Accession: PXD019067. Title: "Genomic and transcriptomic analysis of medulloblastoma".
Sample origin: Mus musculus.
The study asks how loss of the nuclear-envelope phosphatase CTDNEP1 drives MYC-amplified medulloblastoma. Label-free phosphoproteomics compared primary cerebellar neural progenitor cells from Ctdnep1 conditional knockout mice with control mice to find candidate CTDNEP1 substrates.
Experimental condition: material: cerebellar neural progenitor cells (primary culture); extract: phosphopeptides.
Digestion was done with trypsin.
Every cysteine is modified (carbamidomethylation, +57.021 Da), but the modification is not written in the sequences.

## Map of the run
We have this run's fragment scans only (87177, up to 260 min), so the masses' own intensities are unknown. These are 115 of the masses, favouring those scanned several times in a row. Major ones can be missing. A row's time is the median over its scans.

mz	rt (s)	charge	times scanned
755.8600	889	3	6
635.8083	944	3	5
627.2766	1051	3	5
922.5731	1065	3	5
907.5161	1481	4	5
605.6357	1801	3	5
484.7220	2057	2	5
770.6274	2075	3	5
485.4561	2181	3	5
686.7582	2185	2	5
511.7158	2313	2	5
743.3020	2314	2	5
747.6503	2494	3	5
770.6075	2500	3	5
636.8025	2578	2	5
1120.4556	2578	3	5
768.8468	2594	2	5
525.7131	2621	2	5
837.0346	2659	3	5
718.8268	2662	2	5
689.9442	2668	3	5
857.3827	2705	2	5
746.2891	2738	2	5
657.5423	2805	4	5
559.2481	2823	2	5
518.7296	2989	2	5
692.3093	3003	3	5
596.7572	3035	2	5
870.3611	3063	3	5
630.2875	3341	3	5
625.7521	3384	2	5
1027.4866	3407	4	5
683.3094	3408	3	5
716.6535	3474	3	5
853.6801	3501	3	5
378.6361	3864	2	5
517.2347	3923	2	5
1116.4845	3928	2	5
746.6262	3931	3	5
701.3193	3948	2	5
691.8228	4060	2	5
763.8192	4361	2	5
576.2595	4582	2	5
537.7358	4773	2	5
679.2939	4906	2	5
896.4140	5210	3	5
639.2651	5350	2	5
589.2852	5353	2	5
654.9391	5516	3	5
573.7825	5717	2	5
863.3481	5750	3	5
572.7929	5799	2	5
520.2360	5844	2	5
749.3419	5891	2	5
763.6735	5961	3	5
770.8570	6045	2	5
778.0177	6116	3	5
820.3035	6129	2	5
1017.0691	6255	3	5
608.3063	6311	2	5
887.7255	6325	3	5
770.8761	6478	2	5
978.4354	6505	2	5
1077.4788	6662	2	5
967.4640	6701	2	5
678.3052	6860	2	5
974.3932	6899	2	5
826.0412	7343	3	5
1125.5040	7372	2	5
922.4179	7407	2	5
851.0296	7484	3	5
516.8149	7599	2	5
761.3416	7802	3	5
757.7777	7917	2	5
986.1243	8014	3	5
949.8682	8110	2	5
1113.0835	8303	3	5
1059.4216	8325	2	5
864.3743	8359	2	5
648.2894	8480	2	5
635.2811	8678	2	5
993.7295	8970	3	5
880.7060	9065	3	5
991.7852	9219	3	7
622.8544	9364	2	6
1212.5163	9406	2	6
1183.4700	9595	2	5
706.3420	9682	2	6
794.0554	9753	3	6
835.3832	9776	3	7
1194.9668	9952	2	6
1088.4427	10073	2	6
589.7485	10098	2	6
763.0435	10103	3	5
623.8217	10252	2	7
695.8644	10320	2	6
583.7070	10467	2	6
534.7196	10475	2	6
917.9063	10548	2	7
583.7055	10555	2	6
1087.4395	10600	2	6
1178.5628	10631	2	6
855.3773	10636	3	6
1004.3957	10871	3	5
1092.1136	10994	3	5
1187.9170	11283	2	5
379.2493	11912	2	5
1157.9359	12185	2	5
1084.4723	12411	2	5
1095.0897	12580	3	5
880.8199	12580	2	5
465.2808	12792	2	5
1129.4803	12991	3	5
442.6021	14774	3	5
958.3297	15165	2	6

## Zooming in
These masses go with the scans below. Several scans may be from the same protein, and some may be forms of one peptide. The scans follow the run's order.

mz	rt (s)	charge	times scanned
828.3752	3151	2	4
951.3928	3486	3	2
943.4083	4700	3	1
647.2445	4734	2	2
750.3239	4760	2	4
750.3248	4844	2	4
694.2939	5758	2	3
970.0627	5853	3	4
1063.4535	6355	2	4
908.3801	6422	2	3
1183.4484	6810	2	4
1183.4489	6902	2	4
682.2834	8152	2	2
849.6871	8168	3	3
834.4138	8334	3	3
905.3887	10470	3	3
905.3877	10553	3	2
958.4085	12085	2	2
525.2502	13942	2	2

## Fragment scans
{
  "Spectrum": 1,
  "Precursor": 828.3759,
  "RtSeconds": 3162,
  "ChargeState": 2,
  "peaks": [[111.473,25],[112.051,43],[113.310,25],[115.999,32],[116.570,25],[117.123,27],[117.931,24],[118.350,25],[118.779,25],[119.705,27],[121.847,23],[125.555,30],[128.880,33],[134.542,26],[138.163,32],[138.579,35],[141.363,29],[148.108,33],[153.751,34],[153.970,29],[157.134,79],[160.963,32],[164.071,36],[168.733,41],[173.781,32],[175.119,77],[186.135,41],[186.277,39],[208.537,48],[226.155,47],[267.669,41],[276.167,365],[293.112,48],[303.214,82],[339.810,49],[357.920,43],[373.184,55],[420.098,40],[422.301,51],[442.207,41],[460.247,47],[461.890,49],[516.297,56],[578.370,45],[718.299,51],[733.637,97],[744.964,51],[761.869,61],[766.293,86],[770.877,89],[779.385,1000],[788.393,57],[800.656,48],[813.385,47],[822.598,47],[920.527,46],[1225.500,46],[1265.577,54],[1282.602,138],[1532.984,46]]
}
Marked peaks: y1 +R 175.119 | y2 +T 276.167 | b3 +RSE 373.184 | b12 1265.577 | b4-H3PO4 442.207 | b8-H3PO4 813.385 | b13-H3PO4 1282.602 | prec-H3PO4++ 779.385
Top candidate: RSES(ph)SGNLPSVADTR
ID confidence: about even
Lower-ranked matches: RSESS(ph)GNLPSVADTR, less likely; RSESSGNLPS(ph)VADTR, less likely; RS(ph)ESSGNLPSVADTR, less likely
The doubt is over which residue is modified.

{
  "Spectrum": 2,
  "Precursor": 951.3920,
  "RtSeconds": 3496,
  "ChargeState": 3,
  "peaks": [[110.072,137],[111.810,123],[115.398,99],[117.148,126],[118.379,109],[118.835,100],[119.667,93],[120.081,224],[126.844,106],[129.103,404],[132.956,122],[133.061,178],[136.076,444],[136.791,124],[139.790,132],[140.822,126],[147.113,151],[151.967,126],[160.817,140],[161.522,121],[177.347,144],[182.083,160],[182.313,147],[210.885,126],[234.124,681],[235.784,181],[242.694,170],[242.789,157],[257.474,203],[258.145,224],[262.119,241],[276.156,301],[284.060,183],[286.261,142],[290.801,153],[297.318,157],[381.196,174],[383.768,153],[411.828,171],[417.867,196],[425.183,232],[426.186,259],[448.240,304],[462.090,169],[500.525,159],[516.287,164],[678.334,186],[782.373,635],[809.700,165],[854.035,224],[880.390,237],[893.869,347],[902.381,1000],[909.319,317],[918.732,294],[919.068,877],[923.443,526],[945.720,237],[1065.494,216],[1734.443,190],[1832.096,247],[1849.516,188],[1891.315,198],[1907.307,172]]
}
Marked peaks: y1 +K 147.113 | y2 +E 276.156 | y4 +AT 448.240 | y6 +TE 678.334 | y14++ 782.373 | y17++ +PGQ 923.443 | y1-H2O 129.103 | y2-H2O 258.145 | y20-H3PO4++ 1065.494 | b8-H3PO4 909.319 | prec-H3PO4+++ 918.732 | prec-NH3+++ 945.720 | immonium H 110.072 | prec-H3PO4+++ isotope 919.068
Top candidate: DCPDHSQS(ph)PGQPSKDEDTLTEATEK
ID confidence: about even
Lower-ranked matches: DCPDHS(ph)QSPGQPSKDEDTLTEATEK, less likely
The doubt is over which residue is modified.

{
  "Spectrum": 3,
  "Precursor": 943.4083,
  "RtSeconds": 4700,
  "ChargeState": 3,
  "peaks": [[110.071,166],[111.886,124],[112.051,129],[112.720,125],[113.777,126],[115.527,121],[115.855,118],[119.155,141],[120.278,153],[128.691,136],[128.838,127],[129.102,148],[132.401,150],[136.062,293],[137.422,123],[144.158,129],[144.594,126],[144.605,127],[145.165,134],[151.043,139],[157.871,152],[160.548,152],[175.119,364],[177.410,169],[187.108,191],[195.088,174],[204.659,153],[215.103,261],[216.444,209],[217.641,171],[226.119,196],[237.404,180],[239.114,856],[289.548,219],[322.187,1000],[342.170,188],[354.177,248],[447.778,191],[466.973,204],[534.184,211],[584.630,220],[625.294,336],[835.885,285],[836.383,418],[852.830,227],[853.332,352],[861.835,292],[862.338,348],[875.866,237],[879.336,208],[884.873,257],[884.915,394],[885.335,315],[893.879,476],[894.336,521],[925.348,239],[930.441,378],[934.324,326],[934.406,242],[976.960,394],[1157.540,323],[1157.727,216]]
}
Marked peaks: y1 +R 175.119 | y2 +F 322.187 | y5 +TSD 625.294 | y8 +PAH 930.441 | b2 +VD 215.103 | y15-H3PO4++ 836.383 | y16-H3PO4++ 884.915 | y18-H3PO4++ 976.960 | a2 187.108 | internal PQQ 354.177 | immonium H 110.071
Top candidate: VDSSTNSSPSPQQSESLS(ph)PAHTSDFR
ID confidence: more likely than not
Lower-ranked matches: VDSSTNSSPSPQQSES(ph)LSPAHTSDFR, less likely; VDSSTNSSPSPQQS(ph)ESLSPAHTSDFR, less likely
The doubt is over which residue is modified.

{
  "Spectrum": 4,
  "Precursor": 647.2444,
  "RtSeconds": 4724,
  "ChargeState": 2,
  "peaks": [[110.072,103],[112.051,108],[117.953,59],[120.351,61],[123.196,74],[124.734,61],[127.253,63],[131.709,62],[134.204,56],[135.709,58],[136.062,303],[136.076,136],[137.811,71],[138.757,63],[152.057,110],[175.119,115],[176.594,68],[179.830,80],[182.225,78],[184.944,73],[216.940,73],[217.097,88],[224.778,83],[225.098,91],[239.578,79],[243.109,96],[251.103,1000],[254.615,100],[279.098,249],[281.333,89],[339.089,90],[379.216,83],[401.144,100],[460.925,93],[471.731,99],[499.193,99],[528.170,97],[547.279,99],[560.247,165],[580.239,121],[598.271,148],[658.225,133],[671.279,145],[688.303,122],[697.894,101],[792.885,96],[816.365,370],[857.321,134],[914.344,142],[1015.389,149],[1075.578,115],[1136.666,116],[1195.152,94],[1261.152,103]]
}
Marked peaks: y2 +HS 243.109 | y5 +S(ph)FT 658.225 | y7 +AQ 857.321 | y8 +G 914.344 | y9 +T 1015.389 | b2 +DY 279.098 | y2-H2O 225.098 | y5-H3PO4 560.247 | y6-H3PO4 688.303 | y8-H3PO4 816.365 | y9-H2O++ 499.193 | a2 251.103 | immonium H 110.072 | immonium Y 136.076
Top candidate: DYTGAQS(ph)FTHS
ID confidence: about even
Lower-ranked matches: DYTGAQSFT(ph)HS, less likely; DYTGAQSFTHS(ph), less likely
The doubt is over which residue is modified.

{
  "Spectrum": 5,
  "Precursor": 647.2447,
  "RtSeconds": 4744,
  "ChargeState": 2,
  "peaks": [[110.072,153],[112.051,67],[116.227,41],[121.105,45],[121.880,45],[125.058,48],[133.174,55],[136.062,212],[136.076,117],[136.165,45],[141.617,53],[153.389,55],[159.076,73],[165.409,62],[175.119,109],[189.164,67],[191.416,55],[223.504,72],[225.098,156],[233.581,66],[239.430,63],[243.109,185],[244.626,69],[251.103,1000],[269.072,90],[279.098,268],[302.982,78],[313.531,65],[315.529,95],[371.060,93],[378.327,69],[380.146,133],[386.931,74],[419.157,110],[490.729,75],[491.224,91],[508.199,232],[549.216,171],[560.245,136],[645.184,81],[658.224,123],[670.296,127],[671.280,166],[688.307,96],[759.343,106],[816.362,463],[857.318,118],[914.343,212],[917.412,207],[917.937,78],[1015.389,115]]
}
Marked peaks: y2 +HS 243.109 | y4 +FT 491.224 | y5 +S(ph) 658.224 | y7 +AQ 857.318 | y8 +G 914.343 | y9 +T 1015.389 | b2 +DY 279.098 | b3 +T 380.146 | b5 +GA 508.199 | y2-H2O 225.098 | y5-H3PO4 560.245 | y6-H3PO4 688.307 | y7-H3PO4 759.343 | y8-H3PO4 816.362 | y9-H3PO4 917.412 | b4-H2O 419.157 | a2 251.103 | internal TG 159.076 | immonium H 110.072 | immonium Y 136.076
Top candidate: DYTGAQS(ph)FTHS
ID confidence: highly likely
Lower-ranked matches: DYTGAQSFT(ph)HS, less likely
The doubt is over which residue is modified.

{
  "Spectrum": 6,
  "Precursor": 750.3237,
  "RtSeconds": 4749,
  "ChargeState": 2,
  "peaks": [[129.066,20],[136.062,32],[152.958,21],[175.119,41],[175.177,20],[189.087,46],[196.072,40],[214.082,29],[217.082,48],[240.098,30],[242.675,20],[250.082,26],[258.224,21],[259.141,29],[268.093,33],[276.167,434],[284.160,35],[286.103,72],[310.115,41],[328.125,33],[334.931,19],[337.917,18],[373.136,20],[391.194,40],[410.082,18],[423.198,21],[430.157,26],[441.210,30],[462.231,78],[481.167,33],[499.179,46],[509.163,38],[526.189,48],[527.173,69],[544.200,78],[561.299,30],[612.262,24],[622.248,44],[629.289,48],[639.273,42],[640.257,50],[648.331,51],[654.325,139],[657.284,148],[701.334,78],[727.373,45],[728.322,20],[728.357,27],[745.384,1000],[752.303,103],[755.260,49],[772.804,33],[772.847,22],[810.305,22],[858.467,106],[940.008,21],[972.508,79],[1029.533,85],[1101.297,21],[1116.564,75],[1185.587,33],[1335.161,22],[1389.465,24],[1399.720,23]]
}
Marked peaks: y1 +R 175.119 | y2 +T 276.167 | y3 +D 391.194 | y4 +A 462.231 | y5 +V 561.299 | y6 +S 648.331 | y7 +P 745.384 | y8 +L 858.467 | y9 +N 972.508 | y10 +G 1029.533 | y11 +S 1116.564 | b2 +SE 217.082 | b7 755.260 | y2-NH3 259.141 | y7-H2O 727.373 | y7-NH3 728.357 | y12-H3PO4 1185.587 | b3-H3PO4 286.103 | b4-H3PO4 373.136 | b5-H3PO4 430.157 | b6-H3PO4 544.200 | b7-H3PO4 657.284 | a2 189.087 | prec-H3PO4++ 701.334 | internal PSV 284.160
Top candidate: SES(ph)SGNLPSVADTR
ID confidence: highly likely

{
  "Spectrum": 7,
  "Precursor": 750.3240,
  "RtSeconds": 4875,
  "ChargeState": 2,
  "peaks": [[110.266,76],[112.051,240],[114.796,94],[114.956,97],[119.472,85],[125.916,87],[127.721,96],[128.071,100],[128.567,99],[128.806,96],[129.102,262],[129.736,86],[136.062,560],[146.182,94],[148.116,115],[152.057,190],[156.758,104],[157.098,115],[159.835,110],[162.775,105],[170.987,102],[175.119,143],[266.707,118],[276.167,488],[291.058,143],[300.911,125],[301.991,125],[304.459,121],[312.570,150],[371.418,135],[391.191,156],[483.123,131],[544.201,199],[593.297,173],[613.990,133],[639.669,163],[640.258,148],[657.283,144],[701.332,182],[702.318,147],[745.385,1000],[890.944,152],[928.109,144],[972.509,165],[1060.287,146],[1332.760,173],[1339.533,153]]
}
Same precursor as scan 6, but 2 min later. A modification may sit on another residue here, which would move the fragments between the two sites. The peaks in common include scan 6's y1, y2, y3, y7 and y9.
Marked peaks: y1 +R 175.119 | y2 +T 276.167 | y3 +D 391.191 | y7 745.385 | y9 +NL 972.509 | y12-H3PO4++ 593.297 | b6-H3PO4 544.201 | b7-H3PO4 657.283 | prec-H3PO4++ 701.332
Top candidate: SESS(ph)GNLPSVADTR
ID confidence: about even
Lower-ranked matches: SES(ph)SGNLPSVADTR, less likely; S(ph)ESSGNLPSVADTR, less likely
The doubt is over which residue is modified.

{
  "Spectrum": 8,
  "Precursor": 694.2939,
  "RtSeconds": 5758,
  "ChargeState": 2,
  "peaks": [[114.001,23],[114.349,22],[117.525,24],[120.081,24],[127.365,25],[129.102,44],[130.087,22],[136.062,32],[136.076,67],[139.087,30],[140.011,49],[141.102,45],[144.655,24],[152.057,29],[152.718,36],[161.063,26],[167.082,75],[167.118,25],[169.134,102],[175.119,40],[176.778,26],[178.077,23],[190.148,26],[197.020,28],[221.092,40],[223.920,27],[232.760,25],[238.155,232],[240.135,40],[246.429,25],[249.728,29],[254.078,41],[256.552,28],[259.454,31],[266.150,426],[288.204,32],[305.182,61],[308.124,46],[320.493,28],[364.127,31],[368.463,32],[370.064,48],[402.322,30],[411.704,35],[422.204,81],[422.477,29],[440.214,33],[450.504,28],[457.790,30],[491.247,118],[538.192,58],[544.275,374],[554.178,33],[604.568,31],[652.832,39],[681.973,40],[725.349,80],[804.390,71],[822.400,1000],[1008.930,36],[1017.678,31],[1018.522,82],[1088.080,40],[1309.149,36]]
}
Marked peaks: y3 +GTK 305.182 | y5 +GE 491.247 | y7 +SF 725.349 | y8 +P 822.400 | y8++ 411.704 | y10 +PV 1018.522 | b3 +DSS(ph) 370.064 | y1-H2O 129.102 | y1-NH3 130.087 | y8-H2O 804.390 | y11-H3PO4++ 544.275 | internal S(ph)PV 364.127 | immonium F 120.081
Top candidate: DSS(ph)PVPSFGEGTK
ID confidence: highly likely

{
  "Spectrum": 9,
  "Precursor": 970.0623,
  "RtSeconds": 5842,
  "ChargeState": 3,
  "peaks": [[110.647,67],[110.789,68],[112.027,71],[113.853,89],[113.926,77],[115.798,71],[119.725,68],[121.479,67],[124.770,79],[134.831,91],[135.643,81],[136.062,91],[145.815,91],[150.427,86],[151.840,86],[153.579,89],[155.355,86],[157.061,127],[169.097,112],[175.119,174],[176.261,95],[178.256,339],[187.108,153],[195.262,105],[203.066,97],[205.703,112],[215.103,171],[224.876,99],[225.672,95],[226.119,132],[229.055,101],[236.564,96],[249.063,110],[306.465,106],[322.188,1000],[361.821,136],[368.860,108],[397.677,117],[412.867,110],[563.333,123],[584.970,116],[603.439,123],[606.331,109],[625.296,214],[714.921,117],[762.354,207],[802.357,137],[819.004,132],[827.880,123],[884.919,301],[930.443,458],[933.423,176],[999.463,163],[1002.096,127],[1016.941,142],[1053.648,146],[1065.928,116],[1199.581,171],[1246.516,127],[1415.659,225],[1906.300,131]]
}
Marked peaks: y1 +R 175.119 | y2 +F 322.188 | y5 +TSD 625.296 | y6 +H 762.354 | y8 +PA 930.443 | y18++ 1065.928 | b2 +VD 215.103 | y9-H3PO4 999.463 | y11-H3PO4 1199.581 | y13-H3PO4 1415.659 | y16-H3PO4++ 884.919 | y18-H3PO4++ 1016.941 | a2 187.108 | internal PA 169.097 | internal DS 203.066 | internal PQ 226.119
Top candidate: VDSSTNSSPS(ph)PQQSESLS(ph)PAHTSDFR
ID confidence: highly likely

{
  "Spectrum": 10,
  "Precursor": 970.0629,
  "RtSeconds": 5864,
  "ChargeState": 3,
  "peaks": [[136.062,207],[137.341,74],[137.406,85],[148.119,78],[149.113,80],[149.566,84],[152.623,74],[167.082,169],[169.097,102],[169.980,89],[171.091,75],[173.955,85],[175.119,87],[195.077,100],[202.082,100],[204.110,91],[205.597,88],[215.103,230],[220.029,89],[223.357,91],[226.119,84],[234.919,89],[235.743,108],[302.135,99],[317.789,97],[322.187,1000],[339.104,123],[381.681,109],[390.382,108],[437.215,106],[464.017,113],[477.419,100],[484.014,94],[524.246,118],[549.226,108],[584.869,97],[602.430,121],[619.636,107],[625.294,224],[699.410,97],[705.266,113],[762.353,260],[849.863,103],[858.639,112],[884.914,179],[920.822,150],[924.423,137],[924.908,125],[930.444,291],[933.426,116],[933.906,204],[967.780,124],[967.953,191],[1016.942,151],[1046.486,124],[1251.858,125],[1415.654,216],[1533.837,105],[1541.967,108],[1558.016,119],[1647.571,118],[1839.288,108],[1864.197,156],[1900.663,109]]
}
The same precursor as scan 9 and at about the same time. The peaks in common include that scan's b2, y1, y2, y5, y6 and y8.
Marked peaks: y1 +R 175.119 | y2 +F 322.187 | y3 +D 437.215 | y4 +S 524.246 | y5 +T 625.294 | y6 +H 762.353 | y6++ 381.681 | y8 +PA 930.444 | y9++ +S(ph) 549.226 | y16++ 933.906 | b2 +VD 215.103 | b3 +S 302.135 | y13-H3PO4 1415.654 | y16-H3PO4++ 884.914 | y16-H2O++ 924.908 | y18-H3PO4++ 1016.942 | internal PA 169.097 | internal NS 202.082 | internal PQ 226.119 | internal PS(ph)PQQS 705.266
Top candidate: VDSSTNSSPS(ph)PQQSESLS(ph)PAHTSDFR
ID confidence: highly likely

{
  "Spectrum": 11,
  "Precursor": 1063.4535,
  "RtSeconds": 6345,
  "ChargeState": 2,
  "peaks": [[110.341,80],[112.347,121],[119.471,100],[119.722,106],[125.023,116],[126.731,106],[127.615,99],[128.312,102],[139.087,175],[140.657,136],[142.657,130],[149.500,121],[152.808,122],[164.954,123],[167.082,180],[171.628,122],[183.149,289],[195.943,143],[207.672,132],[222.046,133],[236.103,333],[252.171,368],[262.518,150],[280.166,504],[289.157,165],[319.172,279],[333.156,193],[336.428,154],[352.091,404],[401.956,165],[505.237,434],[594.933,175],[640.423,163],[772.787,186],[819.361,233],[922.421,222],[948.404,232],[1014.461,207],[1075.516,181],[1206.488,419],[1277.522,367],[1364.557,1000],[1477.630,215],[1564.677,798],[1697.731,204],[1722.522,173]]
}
Marked peaks: y3 +GSR 319.172 | y5 +GE 505.237 | y8 +NAE 819.361 | y9 +E 948.404 | y11 +EE 1206.488 | y12 +A 1277.522 | y13 +S 1364.557 | y14 +L 1477.630 | y15 +S 1564.677 | b3 +PSS(ph) 352.091 | y18-H3PO4++ 922.421 | b2-H2O 167.082 | prec-H3PO4++ 1014.461
Top candidate: PSS(ph)PISLSAEEENAEGEGSR
ID confidence: highly likely
Lower-ranked matches: PS(ph)SPISLSAEEENAEGEGSR, less likely
The doubt is over which residue is modified.

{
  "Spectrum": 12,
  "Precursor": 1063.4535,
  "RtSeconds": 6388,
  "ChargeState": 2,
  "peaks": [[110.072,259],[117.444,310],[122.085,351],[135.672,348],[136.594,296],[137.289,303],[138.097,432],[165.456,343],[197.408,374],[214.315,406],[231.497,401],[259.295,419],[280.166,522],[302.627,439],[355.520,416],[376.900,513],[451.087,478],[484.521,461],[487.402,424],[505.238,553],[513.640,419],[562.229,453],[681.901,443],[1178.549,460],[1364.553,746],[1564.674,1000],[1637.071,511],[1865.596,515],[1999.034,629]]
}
Marked peaks: y5 505.238 | y13 1364.553 | y15 +SL 1564.674 | b5 562.229
Top candidate: PSS(ph)PISLSAEEENAEGEGSR
ID confidence: about even
Lower-ranked matches: PS(ph)SPISLSAEEENAEGEGSR, less likely
The doubt is over which residue is modified.

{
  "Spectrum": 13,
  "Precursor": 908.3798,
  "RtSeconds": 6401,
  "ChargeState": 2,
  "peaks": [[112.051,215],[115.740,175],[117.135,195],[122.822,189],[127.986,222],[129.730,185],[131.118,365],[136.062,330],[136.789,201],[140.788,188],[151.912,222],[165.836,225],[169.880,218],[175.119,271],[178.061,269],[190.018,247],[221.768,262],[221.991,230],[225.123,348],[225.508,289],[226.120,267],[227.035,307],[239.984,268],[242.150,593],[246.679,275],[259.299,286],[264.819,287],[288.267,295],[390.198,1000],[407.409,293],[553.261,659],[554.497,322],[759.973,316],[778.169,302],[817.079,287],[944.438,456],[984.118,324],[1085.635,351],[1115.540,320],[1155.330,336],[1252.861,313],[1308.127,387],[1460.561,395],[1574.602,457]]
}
Marked peaks: y4 390.198 | y5 +Y 553.261 | y8 +YDL 944.438 | y12 1460.561 | y13 +N 1574.602 | b2 +IQ 242.150 | b2-NH3 225.123
Top candidate: IQNTGDY(ph)YDLYGGEK
ID confidence: highly likely

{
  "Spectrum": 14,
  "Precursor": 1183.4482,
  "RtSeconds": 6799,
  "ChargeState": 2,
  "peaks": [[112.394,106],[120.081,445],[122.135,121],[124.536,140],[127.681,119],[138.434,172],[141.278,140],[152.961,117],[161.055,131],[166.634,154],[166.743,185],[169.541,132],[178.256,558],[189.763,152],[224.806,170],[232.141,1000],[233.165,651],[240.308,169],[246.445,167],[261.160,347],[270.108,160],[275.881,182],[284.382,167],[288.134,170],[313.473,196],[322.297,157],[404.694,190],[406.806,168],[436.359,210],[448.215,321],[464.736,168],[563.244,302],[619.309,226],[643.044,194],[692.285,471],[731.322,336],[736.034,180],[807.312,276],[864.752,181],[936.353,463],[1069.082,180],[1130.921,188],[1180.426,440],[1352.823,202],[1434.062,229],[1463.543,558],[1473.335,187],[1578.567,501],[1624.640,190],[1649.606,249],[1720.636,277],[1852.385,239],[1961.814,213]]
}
Marked peaks: y2 +GR 232.141 | y4 +TD 448.215 | y5 +D 563.244 | y6 +E 692.285 | y7 +D 807.312 | y8 +E 936.353 | y10 +ED 1180.426 | b2 +FL 261.160 | b6 619.309 | y13-H3PO4 1463.543 | y14-H3PO4 1578.567 | y15-H3PO4 1649.606 | y16-H3PO4 1720.636 | a2 233.165 | immonium F 120.081
Top candidate: FLESAAADVS(ph)DEDEDEDTDGR
ID confidence: almost certain

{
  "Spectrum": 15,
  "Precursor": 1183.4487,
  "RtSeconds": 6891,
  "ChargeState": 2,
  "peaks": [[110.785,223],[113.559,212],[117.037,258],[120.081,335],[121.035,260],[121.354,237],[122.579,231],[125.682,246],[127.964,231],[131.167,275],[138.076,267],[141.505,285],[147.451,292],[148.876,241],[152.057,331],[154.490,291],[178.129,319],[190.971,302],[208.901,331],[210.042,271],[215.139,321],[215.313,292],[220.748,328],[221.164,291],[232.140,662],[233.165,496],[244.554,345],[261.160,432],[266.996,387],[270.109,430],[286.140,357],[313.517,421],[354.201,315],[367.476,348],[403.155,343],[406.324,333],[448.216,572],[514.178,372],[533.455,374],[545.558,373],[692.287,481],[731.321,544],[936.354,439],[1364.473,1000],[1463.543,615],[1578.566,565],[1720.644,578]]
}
The same precursor as scan 14, but 2 min later. Recurring here: scan 14's b2, y2, y4, y6 and y8.
Marked peaks: y2 +GR 232.140 | y4 +TD 448.216 | y6 +ED 692.287 | y8 +ED 936.354 | b2 +FL 261.160 | y12-H3PO4 1364.473 | y13-H3PO4 1463.543 | y14-H3PO4 1578.566 | y16-H3PO4 1720.644 | a2 233.165 | internal ADV 286.140 | immonium F 120.081
Top candidate: FLESAAADVS(ph)DEDEDEDTDGR
ID confidence: highly likely

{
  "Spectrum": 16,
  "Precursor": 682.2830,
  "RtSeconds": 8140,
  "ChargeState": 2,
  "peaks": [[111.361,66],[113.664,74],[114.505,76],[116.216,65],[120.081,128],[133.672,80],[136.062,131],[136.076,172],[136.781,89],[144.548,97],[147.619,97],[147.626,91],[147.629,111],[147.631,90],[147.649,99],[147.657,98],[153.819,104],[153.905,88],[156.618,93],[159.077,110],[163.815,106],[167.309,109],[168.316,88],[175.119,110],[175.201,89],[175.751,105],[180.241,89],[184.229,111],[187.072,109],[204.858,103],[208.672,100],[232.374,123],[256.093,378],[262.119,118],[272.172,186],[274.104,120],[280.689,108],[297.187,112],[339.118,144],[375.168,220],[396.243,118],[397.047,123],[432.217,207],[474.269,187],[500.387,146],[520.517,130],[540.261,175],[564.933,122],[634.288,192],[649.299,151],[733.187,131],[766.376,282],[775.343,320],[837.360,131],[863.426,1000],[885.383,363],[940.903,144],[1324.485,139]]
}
Marked peaks: y1 +R 175.119 | y4 +AVE 474.269 | y6 +YE 766.376 | y7 +P 863.426 | y7++ 432.217 | b2 +DA 187.072 | y9-H3PO4++ 540.261 | b3-H3PO4 256.093 | a2 159.077 | immonium F 120.081 | immonium Y 136.076
Top candidate: DAS(ph)FPYEAVER
ID confidence: almost certain

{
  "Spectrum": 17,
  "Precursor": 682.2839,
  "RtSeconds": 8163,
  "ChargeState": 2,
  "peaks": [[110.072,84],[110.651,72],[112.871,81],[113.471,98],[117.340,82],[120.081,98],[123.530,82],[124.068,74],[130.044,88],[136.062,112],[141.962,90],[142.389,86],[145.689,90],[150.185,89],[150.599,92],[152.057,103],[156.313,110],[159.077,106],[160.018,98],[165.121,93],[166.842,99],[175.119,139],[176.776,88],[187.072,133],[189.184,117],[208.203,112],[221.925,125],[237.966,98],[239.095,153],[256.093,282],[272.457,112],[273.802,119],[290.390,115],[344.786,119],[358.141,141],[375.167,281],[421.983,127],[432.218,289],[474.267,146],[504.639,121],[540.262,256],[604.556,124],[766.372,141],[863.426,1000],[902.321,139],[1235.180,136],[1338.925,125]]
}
Same precursor as scan 16 and at about the same time. Recurring here: scan 16's b2, y1, y4, y6, y7 and y7++.
Marked peaks: y1 +R 175.119 | y4 +AVE 474.267 | y6 +YE 766.372 | y7 +P 863.426 | y7++ 432.218 | b2 +DA 187.072 | y9-H3PO4++ 540.262 | b3-H3PO4 256.093 | a2 159.077 | immonium F 120.081
Top candidate: DAS(ph)FPYEAVER
ID confidence: almost certain

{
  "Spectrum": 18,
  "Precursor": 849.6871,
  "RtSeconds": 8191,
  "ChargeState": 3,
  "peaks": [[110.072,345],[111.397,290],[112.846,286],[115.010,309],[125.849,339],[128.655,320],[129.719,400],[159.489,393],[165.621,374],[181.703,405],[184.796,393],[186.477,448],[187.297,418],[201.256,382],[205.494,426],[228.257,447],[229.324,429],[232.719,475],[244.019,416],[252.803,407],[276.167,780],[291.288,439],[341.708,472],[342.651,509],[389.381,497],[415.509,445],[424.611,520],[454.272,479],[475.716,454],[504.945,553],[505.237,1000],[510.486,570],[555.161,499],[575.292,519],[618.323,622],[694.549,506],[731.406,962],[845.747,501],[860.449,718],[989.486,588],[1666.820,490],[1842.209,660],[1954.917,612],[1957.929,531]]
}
Marked peaks: y2 +TR 276.167 | y4 +ND 505.237 | y5 +L 618.323 | y6 +L 731.406 | y7 +E 860.449 | y8 +E 989.486
Top candidate: KKDEGS(ph)DIDDEDMEELLNDTR
ID confidence: highly likely

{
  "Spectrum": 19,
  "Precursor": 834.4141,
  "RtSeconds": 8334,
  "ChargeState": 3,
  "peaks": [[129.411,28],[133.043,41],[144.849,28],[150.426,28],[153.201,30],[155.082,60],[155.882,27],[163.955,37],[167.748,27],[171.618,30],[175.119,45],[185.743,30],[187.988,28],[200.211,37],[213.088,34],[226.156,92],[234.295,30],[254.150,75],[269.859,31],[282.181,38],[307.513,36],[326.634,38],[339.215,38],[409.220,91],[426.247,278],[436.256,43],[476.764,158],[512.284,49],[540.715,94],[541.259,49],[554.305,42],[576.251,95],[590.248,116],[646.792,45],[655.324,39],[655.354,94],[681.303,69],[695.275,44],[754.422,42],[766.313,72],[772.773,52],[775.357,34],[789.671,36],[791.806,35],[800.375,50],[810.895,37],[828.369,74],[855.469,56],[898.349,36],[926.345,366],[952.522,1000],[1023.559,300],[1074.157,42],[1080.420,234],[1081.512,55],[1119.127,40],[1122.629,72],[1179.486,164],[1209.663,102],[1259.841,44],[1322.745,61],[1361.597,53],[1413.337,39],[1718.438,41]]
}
Marked peaks: y1 +R 175.119 | y4 +PPG 426.247 | y5 +Q 554.305 | y6 +T 655.354 | y7 +V 754.422 | y8 +T 855.469 | y9 +P 952.522 | y9++ 476.764 | y10 +A 1023.559 | y10++ 512.284 | y11 +V 1122.629 | y12 +S 1209.663 | y13 +L 1322.745 | b5 695.275 | b6 +A 766.313 | b7 +C 926.345 | b9 +PG 1080.420 | b9++ 540.715 | b10 +V 1179.486 | b10++ 590.248 | b11++ +L 646.792 | b14++ +SVA 775.357 | y4-NH3 409.220 | b3-H3PO4 339.215 | b7-H3PO4 828.369 | b10-H3PO4 1081.512 | b10-H3PO4++ 541.259 | b12-H2O 1361.597 | b12-H2O++ 681.303 | a7 898.349 | internal PG 155.082 | internal PGV 254.150 | immonium C(cam) 133.043
Top candidate: RLS(ph)EEACPGVLSVAPTVTQPPGR
ID confidence: almost certain

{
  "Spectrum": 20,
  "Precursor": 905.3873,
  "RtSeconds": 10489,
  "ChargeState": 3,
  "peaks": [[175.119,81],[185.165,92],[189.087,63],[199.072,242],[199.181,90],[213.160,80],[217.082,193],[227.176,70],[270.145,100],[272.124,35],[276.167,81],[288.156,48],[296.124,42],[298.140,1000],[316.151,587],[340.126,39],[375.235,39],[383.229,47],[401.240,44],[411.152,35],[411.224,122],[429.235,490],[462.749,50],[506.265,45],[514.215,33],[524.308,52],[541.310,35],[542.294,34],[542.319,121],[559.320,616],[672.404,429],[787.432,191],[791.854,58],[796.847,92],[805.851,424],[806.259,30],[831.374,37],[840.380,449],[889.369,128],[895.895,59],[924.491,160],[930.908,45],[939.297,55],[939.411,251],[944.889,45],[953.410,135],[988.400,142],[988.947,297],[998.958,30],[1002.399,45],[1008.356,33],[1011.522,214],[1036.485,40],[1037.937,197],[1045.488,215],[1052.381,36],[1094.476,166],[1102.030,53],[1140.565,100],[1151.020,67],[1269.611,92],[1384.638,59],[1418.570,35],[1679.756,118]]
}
Marked peaks: y1 +R 175.119 | y2 +T 276.167 | y3 +V 375.235 | y5 +PS 559.320 | y6 +L 672.404 | y7 +D 787.432 | y8 +H 924.491 | y8++ 462.749 | y9 +S 1011.522 | y9++ 506.265 | y10 +E 1140.565 | y11 +E 1269.611 | y12 +D 1384.638 | y15++ +PS(ph)E 889.369 | b2 +DT 217.082 | b3 +V 316.151 | b4 +I 429.235 | b5 +I 542.319 | y5-H2O 541.310 | y5-NH3 542.294 | y14-H3PO4++ 791.854 | y15-H3PO4 1679.756 | y15-H3PO4++ 840.380 | y16-H2O++ 944.889 | y17-H3PO4++ 988.400 | y18-H3PO4++ 1037.937 | y19-H3PO4++ 1094.476 | y20-H3PO4++ 1151.020 | b2-H2O 199.072 | b3-H2O 298.140 | b4-H2O 411.224 | b5-H2O 524.308 | a2 189.087 | a3 288.156 | a4 401.240 | internal VI-CO 185.165 | internal II-CO 199.181 | internal VI 213.160 | internal II 227.176 | internal SHD 340.126
Top candidate: DTVIIVS(ph)EPS(ph)EDEESHDLPSVTR
ID confidence: almost certain

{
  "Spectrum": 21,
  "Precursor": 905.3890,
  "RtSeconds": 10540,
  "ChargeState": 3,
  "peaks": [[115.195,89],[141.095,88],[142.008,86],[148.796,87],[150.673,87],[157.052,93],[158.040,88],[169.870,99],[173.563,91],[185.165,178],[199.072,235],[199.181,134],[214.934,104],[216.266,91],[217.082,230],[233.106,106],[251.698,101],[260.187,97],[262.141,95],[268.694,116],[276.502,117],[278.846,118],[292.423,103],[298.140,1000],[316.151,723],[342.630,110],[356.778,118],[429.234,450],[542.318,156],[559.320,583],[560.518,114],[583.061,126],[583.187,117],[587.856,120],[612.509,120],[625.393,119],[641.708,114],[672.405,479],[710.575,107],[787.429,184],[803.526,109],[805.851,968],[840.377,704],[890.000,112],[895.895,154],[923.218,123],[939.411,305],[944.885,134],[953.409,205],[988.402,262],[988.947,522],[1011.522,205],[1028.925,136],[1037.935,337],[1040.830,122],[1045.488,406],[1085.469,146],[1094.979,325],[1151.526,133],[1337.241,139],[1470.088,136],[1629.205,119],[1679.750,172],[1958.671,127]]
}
The same precursor as scan 20. The peaks in common include scan 20's b2, b3, b4, b5, y5, y6, y7 and y9.
Marked peaks: y5 559.320 | y6 +L 672.405 | y7 +D 787.429 | y9 +SH 1011.522 | b2 +DT 217.082 | b3 +V 316.151 | b4 +I 429.234 | b5 +I 542.318 | y15-H3PO4 1679.750 | y15-H3PO4++ 840.377 | y16-H2O++ 944.885 | y17-H3PO4++ 988.402 | y18-H3PO4++ 1037.935 | b2-H2O 199.072 | b3-H2O 298.140
Top candidate: DTVIIVS(ph)EPS(ph)EDEESHDLPSVTR
ID confidence: highly likely

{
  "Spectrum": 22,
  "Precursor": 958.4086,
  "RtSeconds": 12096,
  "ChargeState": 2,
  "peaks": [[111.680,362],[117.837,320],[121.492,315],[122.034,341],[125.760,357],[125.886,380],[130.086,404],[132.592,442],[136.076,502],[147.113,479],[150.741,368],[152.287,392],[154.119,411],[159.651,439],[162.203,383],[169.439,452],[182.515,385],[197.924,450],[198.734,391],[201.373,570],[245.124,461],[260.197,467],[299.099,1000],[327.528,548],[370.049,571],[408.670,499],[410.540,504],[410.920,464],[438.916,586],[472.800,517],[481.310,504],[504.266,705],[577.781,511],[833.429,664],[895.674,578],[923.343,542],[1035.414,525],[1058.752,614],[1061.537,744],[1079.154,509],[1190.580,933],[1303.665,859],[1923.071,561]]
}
Marked peaks: y1 +K 147.113 | y2 +L 260.197 | y4 +ED 504.266 | y7 +SEL 833.429 | y9 +DL 1061.537 | y10 +E 1190.580 | y11 +L 1303.665 | y1-NH3 130.086 | b3-H3PO4 299.099
Top candidate: NDS(ph)SELEDLSELEDLK
ID confidence: highly likely
Lower-ranked matches: NDSS(ph)ELEDLSELEDLK, less likely
The doubt is over which residue is modified.

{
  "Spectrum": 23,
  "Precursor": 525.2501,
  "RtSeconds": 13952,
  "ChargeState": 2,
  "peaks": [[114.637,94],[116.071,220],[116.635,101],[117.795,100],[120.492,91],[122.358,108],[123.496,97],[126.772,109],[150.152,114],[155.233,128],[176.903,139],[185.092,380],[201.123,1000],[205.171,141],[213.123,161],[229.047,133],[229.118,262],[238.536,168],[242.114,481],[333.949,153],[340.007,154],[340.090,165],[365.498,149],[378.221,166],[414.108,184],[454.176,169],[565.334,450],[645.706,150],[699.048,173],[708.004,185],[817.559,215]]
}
Marked peaks: y1 +P 116.071 | y3 +GS(ph) 340.090 | b2 +DL 229.118 | y2-H3PO4 185.092 | y3-H3PO4 242.114 | y6-H3PO4 565.334 | a2 201.123
Top candidate: DLASPLLGS(ph)P
ID confidence: almost certain

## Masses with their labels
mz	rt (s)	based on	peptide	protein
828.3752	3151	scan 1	RSES(ph)SGNLPSVADTR (site uncertain)	Akap1
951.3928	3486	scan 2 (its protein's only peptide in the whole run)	DCPDHSQS(ph)PGQPSKDEDTLTEATEK (site uncertain)	Zbtb11 (rests on one peptide)
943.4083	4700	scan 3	VDSSTNSSPSPQQSESLS(ph)PAHTSDFR (site uncertain)	Bcl7b
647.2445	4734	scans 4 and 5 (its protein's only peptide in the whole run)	DYTGAQS(ph)FTHS (site uncertain)	Mpzl1 (rests on one peptide)
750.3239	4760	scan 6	SES(ph)SGNLPSVADTR	Akap1
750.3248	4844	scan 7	SESS(ph)GNLPSVADTR (site uncertain)	Akap1
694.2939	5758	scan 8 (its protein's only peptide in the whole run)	DSS(ph)PVPSFGEGTK	Fam98c (rests on one peptide)
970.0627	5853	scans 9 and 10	VDSSTNSSPS(ph)PQQSESLS(ph)PAHTSDFR	Bcl7b
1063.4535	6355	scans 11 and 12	PSS(ph)PISLSAEEENAEGEGSR (site uncertain)	Smarcad1
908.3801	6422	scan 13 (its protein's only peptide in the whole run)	IQNTGDY(ph)YDLYGGEK	Ptpn11 (rests on one peptide)
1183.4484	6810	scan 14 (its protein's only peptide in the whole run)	FLESAAADVS(ph)DEDEDEDTDGR	Strn (rests on one peptide)
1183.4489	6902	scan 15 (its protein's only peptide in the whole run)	FLESAAADVS(ph)DEDEDEDTDGR	Strn (rests on one peptide)
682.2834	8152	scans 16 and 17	DAS(ph)FPYEAVER	Akap1
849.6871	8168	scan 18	KKDEGS(ph)DIDDEDMEELLNDTR	Ddx55
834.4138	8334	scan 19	RLS(ph)EEACPGVLSVAPTVTQPPGR	Akap1
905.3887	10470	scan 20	DTVIIVS(ph)EPS(ph)EDEESHDLPSVTR	Smarcad1
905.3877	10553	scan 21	DTVIIVS(ph)EPS(ph)EDEESHDLPSVTR	Smarcad1
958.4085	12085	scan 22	NDS(ph)SELEDLSELEDLK (site uncertain)	Smarcad1
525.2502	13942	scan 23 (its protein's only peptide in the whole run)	DLASPLLGS(ph)P	Ccnb2 (rests on one peptide)

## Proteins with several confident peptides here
- Scans 1, 6, 7, 16, 17 and 19: 4 peptides of A-kinase anchor protein 1, mitochondrial (Akap1, O08715). These scans cover residues 53-75, 100-114 and 149-159 of its 857 residues.
- Scans 11, 20, 21 and 22: 3 peptides of SWI/SNF-related matrix-associated actin-dependent regulator of chromatin subfamily A containing DEAD/H box 1 (Smarcad1, Q04692). These scans cover residues 32-51, 118-140 and 142-157 of its 1021 residues. Scan 12 may belong here too.